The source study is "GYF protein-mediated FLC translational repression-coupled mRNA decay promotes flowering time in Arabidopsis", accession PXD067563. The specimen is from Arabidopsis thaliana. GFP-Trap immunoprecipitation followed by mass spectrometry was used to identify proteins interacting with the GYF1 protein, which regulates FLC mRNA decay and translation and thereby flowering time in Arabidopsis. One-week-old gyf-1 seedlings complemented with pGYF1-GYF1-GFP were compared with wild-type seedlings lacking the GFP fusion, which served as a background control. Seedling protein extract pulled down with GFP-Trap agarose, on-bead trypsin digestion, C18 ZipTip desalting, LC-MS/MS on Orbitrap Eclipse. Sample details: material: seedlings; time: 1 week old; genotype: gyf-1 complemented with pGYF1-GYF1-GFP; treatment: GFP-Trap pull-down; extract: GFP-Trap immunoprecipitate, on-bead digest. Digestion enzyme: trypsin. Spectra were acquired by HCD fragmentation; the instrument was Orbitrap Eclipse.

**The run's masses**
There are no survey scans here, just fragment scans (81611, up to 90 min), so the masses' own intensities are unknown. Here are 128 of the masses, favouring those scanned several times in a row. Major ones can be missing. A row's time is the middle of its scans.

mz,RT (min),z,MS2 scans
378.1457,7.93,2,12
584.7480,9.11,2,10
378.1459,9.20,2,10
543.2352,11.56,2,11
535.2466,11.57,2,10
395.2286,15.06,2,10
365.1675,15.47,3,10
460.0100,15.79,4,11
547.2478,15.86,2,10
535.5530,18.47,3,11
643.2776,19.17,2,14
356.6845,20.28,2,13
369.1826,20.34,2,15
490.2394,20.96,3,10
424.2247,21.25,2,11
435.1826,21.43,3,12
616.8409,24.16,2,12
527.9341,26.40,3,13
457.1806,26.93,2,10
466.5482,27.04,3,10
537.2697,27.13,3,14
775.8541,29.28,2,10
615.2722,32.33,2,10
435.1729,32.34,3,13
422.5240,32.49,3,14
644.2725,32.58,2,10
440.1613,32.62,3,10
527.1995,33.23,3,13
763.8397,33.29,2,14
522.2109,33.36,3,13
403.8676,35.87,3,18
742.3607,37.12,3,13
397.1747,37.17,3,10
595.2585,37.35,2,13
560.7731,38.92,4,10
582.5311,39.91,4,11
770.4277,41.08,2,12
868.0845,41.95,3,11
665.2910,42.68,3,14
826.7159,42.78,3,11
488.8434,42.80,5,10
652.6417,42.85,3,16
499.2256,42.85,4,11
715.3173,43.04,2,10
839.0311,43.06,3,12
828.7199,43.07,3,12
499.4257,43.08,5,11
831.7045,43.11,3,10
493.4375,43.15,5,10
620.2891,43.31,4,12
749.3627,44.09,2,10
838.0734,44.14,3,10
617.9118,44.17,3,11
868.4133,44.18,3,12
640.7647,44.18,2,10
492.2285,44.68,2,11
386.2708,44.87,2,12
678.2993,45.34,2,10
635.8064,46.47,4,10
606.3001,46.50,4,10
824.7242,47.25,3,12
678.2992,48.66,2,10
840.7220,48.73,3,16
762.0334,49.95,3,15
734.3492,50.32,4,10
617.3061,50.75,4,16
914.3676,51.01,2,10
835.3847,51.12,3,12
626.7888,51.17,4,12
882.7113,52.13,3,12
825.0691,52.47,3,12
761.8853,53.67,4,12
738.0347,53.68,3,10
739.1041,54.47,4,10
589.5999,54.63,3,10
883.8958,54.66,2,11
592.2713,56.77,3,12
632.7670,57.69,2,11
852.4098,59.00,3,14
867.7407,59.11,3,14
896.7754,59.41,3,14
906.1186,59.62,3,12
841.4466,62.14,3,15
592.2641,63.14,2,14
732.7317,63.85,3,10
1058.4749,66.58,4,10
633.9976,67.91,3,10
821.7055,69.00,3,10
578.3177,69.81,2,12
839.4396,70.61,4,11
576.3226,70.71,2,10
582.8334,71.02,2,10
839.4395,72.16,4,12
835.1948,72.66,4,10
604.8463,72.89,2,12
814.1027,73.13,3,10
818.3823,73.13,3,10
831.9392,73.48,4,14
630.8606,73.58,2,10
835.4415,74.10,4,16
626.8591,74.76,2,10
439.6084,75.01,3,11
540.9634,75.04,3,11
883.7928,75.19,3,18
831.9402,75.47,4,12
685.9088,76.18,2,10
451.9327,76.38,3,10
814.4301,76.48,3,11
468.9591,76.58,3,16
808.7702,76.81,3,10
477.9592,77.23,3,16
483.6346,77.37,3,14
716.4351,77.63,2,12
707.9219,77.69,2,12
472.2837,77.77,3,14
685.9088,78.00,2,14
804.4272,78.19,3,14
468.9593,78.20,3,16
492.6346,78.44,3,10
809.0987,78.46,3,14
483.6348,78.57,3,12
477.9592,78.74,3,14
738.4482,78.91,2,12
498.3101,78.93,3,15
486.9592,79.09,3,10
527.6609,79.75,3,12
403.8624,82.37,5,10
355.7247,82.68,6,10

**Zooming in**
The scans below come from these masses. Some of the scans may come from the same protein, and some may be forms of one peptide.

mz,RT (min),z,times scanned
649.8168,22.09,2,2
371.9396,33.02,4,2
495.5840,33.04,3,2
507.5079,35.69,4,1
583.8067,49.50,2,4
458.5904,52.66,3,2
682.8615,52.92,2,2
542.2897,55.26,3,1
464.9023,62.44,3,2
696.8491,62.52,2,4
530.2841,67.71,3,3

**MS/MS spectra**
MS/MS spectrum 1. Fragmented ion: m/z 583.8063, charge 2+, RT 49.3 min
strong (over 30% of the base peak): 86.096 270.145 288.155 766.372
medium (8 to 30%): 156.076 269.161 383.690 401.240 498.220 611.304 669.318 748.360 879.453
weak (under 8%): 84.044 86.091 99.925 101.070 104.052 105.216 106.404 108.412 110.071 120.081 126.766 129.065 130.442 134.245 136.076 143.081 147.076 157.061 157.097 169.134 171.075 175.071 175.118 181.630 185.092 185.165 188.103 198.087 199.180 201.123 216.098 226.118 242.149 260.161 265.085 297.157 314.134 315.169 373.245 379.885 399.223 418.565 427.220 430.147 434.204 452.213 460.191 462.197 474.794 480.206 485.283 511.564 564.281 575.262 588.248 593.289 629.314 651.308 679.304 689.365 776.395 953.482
ID: SSLLPSPTDLH
Probability correct: 0.99
Source protein: Eukaryotic translation initiation factor NCBP (NCBP, Q9FK59)
Fragment annotation: immonium L/I at 86.096, immonium H at 110.071, a2 at 147.076, y1 at 156.076, b2-H2O at 157.061, int PS-CO at 157.097, b2 at 175.071, int PS at 185.092, int SL at 201.123, a3 at 260.161, y2 at 269.161, b3-H2O at 270.145, b3 at 288.155, int PTD at 314.134, a4 at 373.245, y7^2+ at 383.690, b4 at 401.240, int PTDL at 427.220, int PSPTD at 498.220, y5-H2O at 564.281, int PSPTDL at 611.304, y6-H2O at 651.308, y6 at 669.318, y7-H2O at 748.360, y7 at 766.372, y8 at 879.453

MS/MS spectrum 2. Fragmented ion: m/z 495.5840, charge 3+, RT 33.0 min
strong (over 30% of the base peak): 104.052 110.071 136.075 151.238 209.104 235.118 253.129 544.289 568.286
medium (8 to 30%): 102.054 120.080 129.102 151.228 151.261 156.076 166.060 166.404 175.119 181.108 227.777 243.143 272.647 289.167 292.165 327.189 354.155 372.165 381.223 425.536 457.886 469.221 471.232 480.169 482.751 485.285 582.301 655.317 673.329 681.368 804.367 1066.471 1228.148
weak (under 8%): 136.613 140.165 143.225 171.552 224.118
ID: LPHAYVMEYKPH
Probability correct: 0.99
Source protein: Eukaryotic translation initiation factor NCBP (NCBP, Q9FK59)
Fragment annotation: immonium E at 102.054, immonium M at 104.052, immonium H at 110.071, immonium Y at 136.075, y1 at 156.076, int HA-CO at 181.108, int HA at 209.104, y2-H2O at 235.118, y2 at 253.129, y4^2+ at 272.647, int YK at 292.165, int HAY at 372.165, y3 at 381.223, y10^3+ at 425.536, y11^3+ at 457.886, int PHAY at 469.221, b8^2+ at 471.232, y4 at 544.289, int PHAYV at 568.286, b5 at 582.301, y5-H2O at 655.317, y5 at 673.329, b6 at 681.368, y6 at 804.367

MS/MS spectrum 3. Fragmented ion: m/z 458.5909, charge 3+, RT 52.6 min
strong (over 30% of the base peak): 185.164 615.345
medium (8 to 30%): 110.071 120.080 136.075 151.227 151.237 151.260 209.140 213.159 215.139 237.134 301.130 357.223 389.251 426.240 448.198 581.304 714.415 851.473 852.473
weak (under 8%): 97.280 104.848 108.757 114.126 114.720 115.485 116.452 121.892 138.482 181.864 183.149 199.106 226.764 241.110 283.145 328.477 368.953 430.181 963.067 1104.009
ID: VLFYHVPELTR
Probability correct: 0.99
Source protein: Malonyl-CoA:anthocyanidin 5-O-glucoside-6''-O-malonyltransferase (5MAT, Q9LJB4)
Fragment annotation: immonium H at 110.071, immonium F at 120.080, immonium Y at 136.075, a2 at 185.164, int HV-CO at 209.140, b2 at 213.159, int LT at 215.139, int HV at 237.134, int YH at 301.130, y3 at 389.251, y7^2+ at 426.240, int FYH at 448.198, y9^2+ at 581.304, y5 at 615.345, y6 at 714.415, y7 at 851.473

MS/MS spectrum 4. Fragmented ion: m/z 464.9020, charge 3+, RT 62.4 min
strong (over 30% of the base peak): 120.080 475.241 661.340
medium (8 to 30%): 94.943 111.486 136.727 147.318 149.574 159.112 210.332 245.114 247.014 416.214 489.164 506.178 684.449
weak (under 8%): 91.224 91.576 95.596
ID: FNEDIISVWNR
Probability correct: 0.90
Source protein: Eukaryotic translation initiation factor NCBP (NCBP, Q9FK59)
Fragment annotation: immonium F at 120.080, y3 at 475.241, b4-NH3 at 489.164, b4 at 506.178, y5 at 661.340

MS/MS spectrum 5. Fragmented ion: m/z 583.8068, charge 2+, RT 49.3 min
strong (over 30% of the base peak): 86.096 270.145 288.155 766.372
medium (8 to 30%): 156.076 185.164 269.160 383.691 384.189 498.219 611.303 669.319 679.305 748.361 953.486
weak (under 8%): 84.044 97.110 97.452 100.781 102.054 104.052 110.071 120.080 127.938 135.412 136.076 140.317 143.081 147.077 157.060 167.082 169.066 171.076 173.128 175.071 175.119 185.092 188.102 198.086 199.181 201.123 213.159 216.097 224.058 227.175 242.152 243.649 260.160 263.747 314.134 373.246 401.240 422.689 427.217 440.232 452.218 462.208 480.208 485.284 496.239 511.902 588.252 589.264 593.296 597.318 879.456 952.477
The same precursor as scan 1 and at about the same time. Shared peaks include scan 1's b3, b4, y1, y2, y6, y7, y7^2+ and y8.
ID: SSLLPSPTDLH
Probability correct: 0.99
Source protein: Eukaryotic translation initiation factor NCBP (NCBP, Q9FK59)
Fragment annotation: immonium L/I at 86.096, immonium H at 110.071, a2 at 147.077, y1 at 156.076, b2-H2O at 157.060, int PS-H2O at 167.082, int SL-CO at 173.128, b2 at 175.071, int PS at 185.092, int LL-CO at 199.181, int SL at 201.123, int LL at 227.175, a3 at 260.160, y2 at 269.160, b3-H2O at 270.145, b3 at 288.155, int PTD at 314.134, a4 at 373.246, y7^2+ at 383.691, y3 at 384.189, b4 at 401.240, int PTDL at 427.217, y8^2+ at 440.232, int PSPTD at 498.219, int PSPTDL at 611.303, y6 at 669.319, y7-H2O at 748.361, y7 at 766.372, y8 at 879.456

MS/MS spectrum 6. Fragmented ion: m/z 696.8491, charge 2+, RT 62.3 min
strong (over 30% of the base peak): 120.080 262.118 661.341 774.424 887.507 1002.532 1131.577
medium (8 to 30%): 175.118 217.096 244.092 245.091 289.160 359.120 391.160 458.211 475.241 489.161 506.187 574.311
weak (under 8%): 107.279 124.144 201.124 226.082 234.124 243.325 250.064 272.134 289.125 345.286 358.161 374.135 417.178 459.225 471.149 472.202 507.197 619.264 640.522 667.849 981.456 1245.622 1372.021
The same neutral mass as scan 4, at another charge and at about the same time. Shared peaks include that scan's b4, y3 and y5.
ID: FNEDIISVWNR
Probability correct: 0.99
Source protein: Eukaryotic translation initiation factor NCBP (NCBP, Q9FK59)
Fragment annotation: immonium F at 120.080, y1 at 175.118, int IS at 201.124, int NE-H2O at 226.082, a2 at 234.124, int NE at 244.092, b2-NH3 at 245.091, b2 at 262.118, y2-NH3 at 272.134, y2 at 289.160, int EDI at 358.161, int NED at 359.120, b3-NH3 at 374.135, b3 at 391.160, y3-NH3 at 458.211, int NEDI at 472.202, y3 at 475.241, b4-NH3 at 489.161, b4 at 506.187, y4 at 574.311, b5 at 619.264, y5 at 661.341, y6 at 774.424, y7 at 887.507, y8 at 1002.532, y9 at 1131.577, y10 at 1245.622

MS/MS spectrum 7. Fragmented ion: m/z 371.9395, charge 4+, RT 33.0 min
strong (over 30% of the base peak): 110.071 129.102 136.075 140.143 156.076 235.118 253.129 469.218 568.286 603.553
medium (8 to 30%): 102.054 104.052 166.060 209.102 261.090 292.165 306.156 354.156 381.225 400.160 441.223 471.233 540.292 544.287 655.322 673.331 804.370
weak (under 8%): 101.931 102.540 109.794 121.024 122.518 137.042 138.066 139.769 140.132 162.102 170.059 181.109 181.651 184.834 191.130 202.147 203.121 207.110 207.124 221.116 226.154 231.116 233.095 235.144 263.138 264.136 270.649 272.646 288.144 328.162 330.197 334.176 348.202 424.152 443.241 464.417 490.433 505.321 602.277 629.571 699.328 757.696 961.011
The same neutral mass as scan 2, at another charge and at about the same time. Recurring here: that scan's b8^2+, y1, y2, y3, y4, y4^2+, y5 and y6.
ID: LPHAYVMEYKPH
Probability correct: 0.99
Source protein: Eukaryotic translation initiation factor NCBP (NCBP, Q9FK59)
Fragment annotation: immonium E at 102.054, immonium M at 104.052, immonium H at 110.071, immonium Y at 136.075, y1-H2O at 138.066, y1 at 156.076, y2-H2O at 235.118, y2 at 253.129, y4-NH3^2+ at 264.136, y4^2+ at 272.646, int PHA at 306.156, y5-H2O^2+ at 328.162, b3-H2O at 330.197, int AYV at 334.176, b3 at 348.202, y3 at 381.225, int MEY at 424.152, int PHAY at 469.218, b8^2+ at 471.233, y4 at 544.287, int PHAYV at 568.286, y5-H2O at 655.322, y5 at 673.331, int PHAYVM at 699.328, y6 at 804.370

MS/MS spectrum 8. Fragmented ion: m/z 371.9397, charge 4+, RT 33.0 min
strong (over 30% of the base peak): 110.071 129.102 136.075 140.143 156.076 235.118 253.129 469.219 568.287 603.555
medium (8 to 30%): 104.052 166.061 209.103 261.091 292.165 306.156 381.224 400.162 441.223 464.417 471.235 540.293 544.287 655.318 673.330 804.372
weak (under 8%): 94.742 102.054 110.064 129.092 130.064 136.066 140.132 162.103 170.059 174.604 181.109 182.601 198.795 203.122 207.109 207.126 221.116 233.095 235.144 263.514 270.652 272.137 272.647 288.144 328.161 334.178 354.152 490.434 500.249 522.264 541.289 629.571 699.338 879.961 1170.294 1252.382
The same neutral mass as scan 2, in a different charge state and at about the same time. The peaks in common include that scan's b8^2+, y1, y2, y3, y4, y4^2+, y5 and y6.
ID: LPHAYVMEYKPH
Probability correct: 0.99
Source protein: Eukaryotic translation initiation factor NCBP (NCBP, Q9FK59)
Fragment annotation: immonium E at 102.054, immonium M at 104.052, immonium H at 110.071, immonium Y at 136.075, y1 at 156.076, b3^2+ at 174.604, y3-NH3^2+ at 182.601, y2-H2O at 235.118, y2 at 253.129, y4^2+ at 272.647, int PHA at 306.156, y5-H2O^2+ at 328.161, int AYV at 334.178, y3 at 381.224, int PHAY at 469.219, b8^2+ at 471.235, y4 at 544.287, int PHAYV at 568.287, y5-H2O at 655.318, y5 at 673.330, y6 at 804.372

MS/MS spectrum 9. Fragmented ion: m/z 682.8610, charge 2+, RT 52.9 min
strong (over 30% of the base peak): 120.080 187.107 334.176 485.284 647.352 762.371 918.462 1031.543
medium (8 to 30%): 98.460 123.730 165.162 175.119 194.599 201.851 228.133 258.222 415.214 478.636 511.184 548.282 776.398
ID: SVFLGVDVGTGSAR
Probability correct: 0.99
Source protein: FGGY carbohydrate kinase domain-containing protein (C24_LOCUS19723, A0A5S9XZF4)
Fragment annotation: immonium F at 120.080, y1 at 175.119, b2 at 187.107, b3 at 334.176, y6 at 548.282, y7 at 647.352, y8 at 762.371, y10 at 918.462, y11 at 1031.543

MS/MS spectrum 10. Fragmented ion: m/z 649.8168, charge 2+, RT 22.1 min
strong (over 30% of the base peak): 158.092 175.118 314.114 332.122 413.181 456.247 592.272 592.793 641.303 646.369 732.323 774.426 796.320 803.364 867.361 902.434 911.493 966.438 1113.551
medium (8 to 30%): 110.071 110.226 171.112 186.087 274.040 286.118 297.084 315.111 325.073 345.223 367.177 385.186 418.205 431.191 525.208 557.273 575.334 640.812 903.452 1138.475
ID: NASDHQAVMGLR
Probability correct: 0.99
Source protein: Eukaryotic translation initiation factor NCBP (NCBP, Q9FK59)
Fragment annotation: immonium H at 110.071, a2 at 158.092, y1 at 175.118, b2 at 186.087, y3 at 345.223, y8^2+ at 456.247, b5 at 525.208, y10^2+ at 557.273, y5 at 575.334, y11^2+ at 592.793, precursor-H2O^2+ at 640.812, precursor-NH3^2+ at 641.303, y6 at 646.369, y7 at 774.426, y8 at 911.493, y10 at 1113.551

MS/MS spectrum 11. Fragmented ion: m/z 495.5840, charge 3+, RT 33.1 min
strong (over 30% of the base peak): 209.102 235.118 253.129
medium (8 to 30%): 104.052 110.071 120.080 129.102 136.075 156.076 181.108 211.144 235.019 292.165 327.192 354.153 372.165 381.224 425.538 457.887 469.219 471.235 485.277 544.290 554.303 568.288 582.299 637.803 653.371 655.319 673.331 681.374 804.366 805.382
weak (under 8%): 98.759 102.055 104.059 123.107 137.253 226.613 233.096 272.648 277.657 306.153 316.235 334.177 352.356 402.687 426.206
Same precursor as scan 2 and at about the same time. Shared peaks include scan 2's y2, y3, y4, y4^2+, y5, y6, y10^3+ and y11^3+.
ID: LPHAYVMEYKPH
Probability correct: 0.99
Source protein: Eukaryotic translation initiation factor NCBP (NCBP, Q9FK59)
Fragment annotation: immonium E at 102.055, immonium M at 104.052, immonium H at 110.071, immonium Y at 136.075, y1 at 156.076, int HA-CO at 181.108, int HA at 209.102, b2 at 211.144, y2-H2O at 235.118, y2 at 253.129, y4^2+ at 272.648, int YK at 292.165, int AYV at 334.177, int HAY at 372.165, y3 at 381.224, y6^2+ at 402.687, y10^3+ at 425.538, y11^3+ at 457.887, int PHAY at 469.219, b8^2+ at 471.235, y4 at 544.290, int PHAYV at 568.288, b5 at 582.299, y10^2+ at 637.803, y5-H2O at 655.319, y5 at 673.331, b6 at 681.374, y6 at 804.366

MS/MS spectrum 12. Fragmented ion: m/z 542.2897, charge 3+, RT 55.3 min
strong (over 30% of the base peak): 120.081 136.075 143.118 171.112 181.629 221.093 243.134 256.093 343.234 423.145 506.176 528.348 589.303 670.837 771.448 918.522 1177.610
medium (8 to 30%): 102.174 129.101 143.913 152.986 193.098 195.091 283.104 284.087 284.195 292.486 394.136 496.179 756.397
ID: LGIYGSDFGWGKPVK at M+1
Probability correct: 0.99
Source protein: Malonyl-CoA:anthocyanidin 5-O-glucoside-6''-O-malonyltransferase (5MAT, Q9LJB4)
Fragment annotation: immonium F at 120.081, y1-H2O at 129.101, immonium Y at 136.075, a2 at 143.118, b2 at 171.112, int YG-CO at 193.098, int YG at 221.093, b3 at 284.195, y3 at 343.234, y5 at 528.348, y11^2+ at 589.303, y12^2+ at 670.837, y7 at 771.448, y8 at 918.522, y11 at 1177.610

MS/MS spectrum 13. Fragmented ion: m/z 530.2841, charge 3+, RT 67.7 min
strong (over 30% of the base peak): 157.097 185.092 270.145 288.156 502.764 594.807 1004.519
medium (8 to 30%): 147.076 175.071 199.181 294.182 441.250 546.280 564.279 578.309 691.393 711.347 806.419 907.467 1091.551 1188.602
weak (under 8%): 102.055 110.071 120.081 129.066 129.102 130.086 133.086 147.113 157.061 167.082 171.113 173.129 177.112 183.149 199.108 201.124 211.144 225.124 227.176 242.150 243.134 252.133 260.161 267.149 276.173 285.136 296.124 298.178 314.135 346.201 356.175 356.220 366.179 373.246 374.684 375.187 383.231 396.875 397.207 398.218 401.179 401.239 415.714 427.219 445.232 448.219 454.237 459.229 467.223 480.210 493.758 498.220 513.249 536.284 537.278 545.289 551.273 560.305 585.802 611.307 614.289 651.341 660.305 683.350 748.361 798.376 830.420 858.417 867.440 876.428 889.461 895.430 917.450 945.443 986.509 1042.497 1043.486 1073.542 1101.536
Against scan 5, this peptide measures about 422.23 Da heavier. Recurring here: that scan's b2, b3 and b4. Shifted by that mass: scan 5's y1 to 578.309 (y4 here), y2 to 691.393 (y5 here), y3 to 806.419 (y6 here), y6 to 1091.551 (y9 here), y7 to 1188.602 (y10 here).
ID: SSLLPSPTDLHFFK
Probability correct: 0.99
Source protein: Eukaryotic translation initiation factor NCBP (NCBP, Q9FK59)
Fragment annotation: immonium H at 110.071, immonium F at 120.081, y1-H2O at 129.102, y1-NH3 at 130.086, a2 at 147.076, y1 at 147.113, b2-H2O at 157.061, int PS-CO at 157.097, int PS-H2O at 167.082, int PT-CO at 171.113, int SL-CO at 173.129, b2 at 175.071, int LP-CO at 183.149, int PS at 185.092, int PT at 199.108, int LL-CO at 199.181, int SL at 201.124, int LP at 211.144, int LL at 227.176, a3 at 260.161, b3-H2O at 270.145, y2-H2O at 276.173, int HF at 285.136, b3 at 288.156, y2 at 294.182, int PTD-H2O at 296.124, int LPS at 298.178, int PTD at 314.135, y5^2+ at 346.201, int DLH at 366.179, a4 at 373.246, b4-H2O at 383.231, int LHF at 398.218, b4 at 401.239, int PTDL at 427.219, y3 at 441.250, y7-H2O^2+ at 445.232, y7^2+ at 454.237, int TDLH at 467.223, y8-H2O^2+ at 493.758, int PSPTD at 498.220, y8^2+ at 502.764, int DLHF at 513.249, y9-H2O^2+ at 537.278, int LHFF at 545.289, y9^2+ at 546.280, int PTDLH at 564.279, y4 at 578.309, y10-H2O^2+ at 585.802, y10^2+ at 594.807, int PSPTDL at 611.307, y11^2+ at 651.341, y5 at 691.393, int PTDLHF at 711.347, y6 at 806.419, y7-H2O at 889.461, y7 at 907.467, y8-H2O at 986.509, y8 at 1004.519, y9-H2O at 1073.542, y9 at 1091.551, y10 at 1188.602

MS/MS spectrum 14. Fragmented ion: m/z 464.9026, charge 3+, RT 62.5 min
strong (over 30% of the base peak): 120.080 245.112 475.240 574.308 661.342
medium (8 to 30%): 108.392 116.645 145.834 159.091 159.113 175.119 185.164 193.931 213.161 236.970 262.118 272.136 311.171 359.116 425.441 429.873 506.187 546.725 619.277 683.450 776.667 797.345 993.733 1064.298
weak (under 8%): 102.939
Same precursor as scan 4 and at about the same time. Shared peaks include scan 4's b4, y3 and y5.
ID: FNEDIISVWNR
Probability correct: 0.99
Source protein: Eukaryotic translation initiation factor NCBP (NCBP, Q9FK59)
Fragment annotation: immonium F at 120.080, immonium W at 159.091, y1 at 175.119, b2 at 262.118, y2-NH3 at 272.136, int NED at 359.116, y3 at 475.240, b4 at 506.187, y4 at 574.308, b5 at 619.277, y5 at 661.342

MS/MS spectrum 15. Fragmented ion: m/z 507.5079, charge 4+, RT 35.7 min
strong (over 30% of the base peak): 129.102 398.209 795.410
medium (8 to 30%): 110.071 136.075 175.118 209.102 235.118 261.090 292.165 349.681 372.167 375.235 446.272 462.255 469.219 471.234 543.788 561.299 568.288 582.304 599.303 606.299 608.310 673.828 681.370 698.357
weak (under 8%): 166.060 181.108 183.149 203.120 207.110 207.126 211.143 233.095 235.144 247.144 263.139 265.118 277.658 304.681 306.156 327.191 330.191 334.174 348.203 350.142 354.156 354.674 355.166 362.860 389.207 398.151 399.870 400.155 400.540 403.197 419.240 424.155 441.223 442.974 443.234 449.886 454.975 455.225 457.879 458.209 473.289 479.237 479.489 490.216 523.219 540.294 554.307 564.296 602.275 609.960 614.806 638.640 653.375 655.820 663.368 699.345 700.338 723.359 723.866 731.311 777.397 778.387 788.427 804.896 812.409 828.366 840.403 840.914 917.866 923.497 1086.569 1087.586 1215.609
Relative to scan 2, this peptide measures about 542.27 Da heavier. Shared peaks include that scan's b5, b6 and b8^2+. Moved by the same mass, divided by the ion's charge: that scan's y1 to 698.357 (y6 here), y2 to 795.410 (y7 here), y3 to 923.497 (y8 here), y4 to 1086.569 (y9 here), y4^2+ to 543.788 (y9^2+ here).
ID: LPHAYVMEYKPHDASLR
Probability correct: 0.99
Source protein: Eukaryotic translation initiation factor NCBP (NCBP, Q9FK59)
Fragment annotation: immonium H at 110.071, immonium Y at 136.075, y1 at 175.118, int HA-CO at 181.108, a2 at 183.149, int PH-CO at 207.126, int HA at 209.102, b2 at 211.143, int ME-CO at 233.095, int PH at 235.118, int YV-CO at 235.144, int ME at 261.090, int YV at 263.139, int YK at 292.165, int PHA at 306.156, b3-H2O at 330.191, int AYV at 334.174, b3 at 348.203, y6^2+ at 349.681, y9^3+ at 362.860, int HAY at 372.167, y3 at 375.235, y7-H2O^2+ at 389.207, y7^2+ at 398.209, b4 at 419.240, int MEY at 424.155, y4 at 446.272, y15^4+ at 454.975, y15^4+ isotope at 455.225, y8^2+ at 462.255, int PHAY at 469.219, b8^2+ at 471.234, y16^4+ at 479.237, y16^4+ isotope at 479.489, int YVME at 523.219, y9^2+ at 543.788, a5 at 554.307, y5 at 561.299, b5-H2O at 564.296, int PHAYV at 568.288, b5 at 582.304, y10-H2O^2+ at 599.303, y15^3+ at 606.299, y10^2+ at 608.310, a6 at 653.375, y11^2+ at 673.828, b6 at 681.370, y6 at 698.357, y12^2+ at 723.359, y12^2+ isotope at 723.866, y7-H2O at 777.397, y7-NH3 at 778.387, y7 at 795.410, y13^2+ at 804.896, b7 at 812.409, y8 at 923.497, y9 at 1086.569, y10 at 1215.609

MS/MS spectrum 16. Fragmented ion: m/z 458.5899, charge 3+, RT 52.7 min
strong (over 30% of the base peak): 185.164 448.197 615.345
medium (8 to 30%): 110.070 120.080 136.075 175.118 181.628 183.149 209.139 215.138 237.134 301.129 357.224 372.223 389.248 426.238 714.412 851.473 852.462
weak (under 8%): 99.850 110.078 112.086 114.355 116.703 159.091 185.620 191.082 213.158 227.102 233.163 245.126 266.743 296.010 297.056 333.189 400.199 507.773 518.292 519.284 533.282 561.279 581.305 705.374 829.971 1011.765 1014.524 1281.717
Same precursor as scan 3 and at about the same time. Shared peaks include that scan's b2, y3, y5, y6, y7, y7^2+ and y9^2+.
ID: VLFYHVPELTR
Probability correct: 0.99
Source protein: Malonyl-CoA:anthocyanidin 5-O-glucoside-6''-O-malonyltransferase (5MAT, Q9LJB4)
Fragment annotation: immonium H at 110.070, immonium R-NH3 at 112.086, immonium F at 120.080, immonium Y at 136.075, y1 at 175.118, a2 at 185.164, int HV-CO at 209.139, b2 at 213.158, int LT at 215.138, int PE at 227.102, int HV at 237.134, int YH at 301.129, y3-NH3 at 372.223, y3 at 389.248, int YHV at 400.199, y7^2+ at 426.238, int FYH at 448.197, y8^2+ at 507.773, y4 at 518.292, int LFYH at 561.279, y9^2+ at 581.305, y5 at 615.345, y6 at 714.412, y7 at 851.473, y8 at 1014.524

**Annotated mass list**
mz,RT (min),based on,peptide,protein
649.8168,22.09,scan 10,NASDHQAVMGLR,NCBP
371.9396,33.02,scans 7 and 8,LPHAYVMEYKPH,NCBP
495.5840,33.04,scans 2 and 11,LPHAYVMEYKPH,NCBP
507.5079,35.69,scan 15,LPHAYVMEYKPHDASLR,NCBP
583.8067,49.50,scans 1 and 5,SSLLPSPTDLH,NCBP
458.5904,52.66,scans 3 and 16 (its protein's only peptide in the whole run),VLFYHVPELTR,5MAT (rests on one peptide)
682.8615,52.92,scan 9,SVFLGVDVGTGSAR,FGGY carbohydrate kinase domain-containing protein (A0A5S9XZF4)
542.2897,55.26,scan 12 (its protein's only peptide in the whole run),LGIYGSDFGWGKPVK at M+1,5MAT (rests on one peptide)
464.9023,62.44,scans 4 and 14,FNEDIISVWNR,NCBP
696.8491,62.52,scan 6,FNEDIISVWNR,NCBP
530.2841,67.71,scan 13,SSLLPSPTDLHFFK,NCBP

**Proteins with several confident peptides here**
- Scans 1, 2, 4, 5, 6, 7, 8, 10, 11, 13, 14 and 15: 6 peptides of Eukaryotic translation initiation factor NCBP (NCBP, Q9FK59). These scans cover residues 91-104, 162-184 and 193-209 of its 221 residues.
- Scans 3, 12 and 16: 2 peptides of Malonyl-CoA:anthocyanidin 5-O-glucoside-6''-O-malonyltransferase (5MAT, Q9LJB4). These scans cover residues 44-54 and 388-402 of its 449 residues.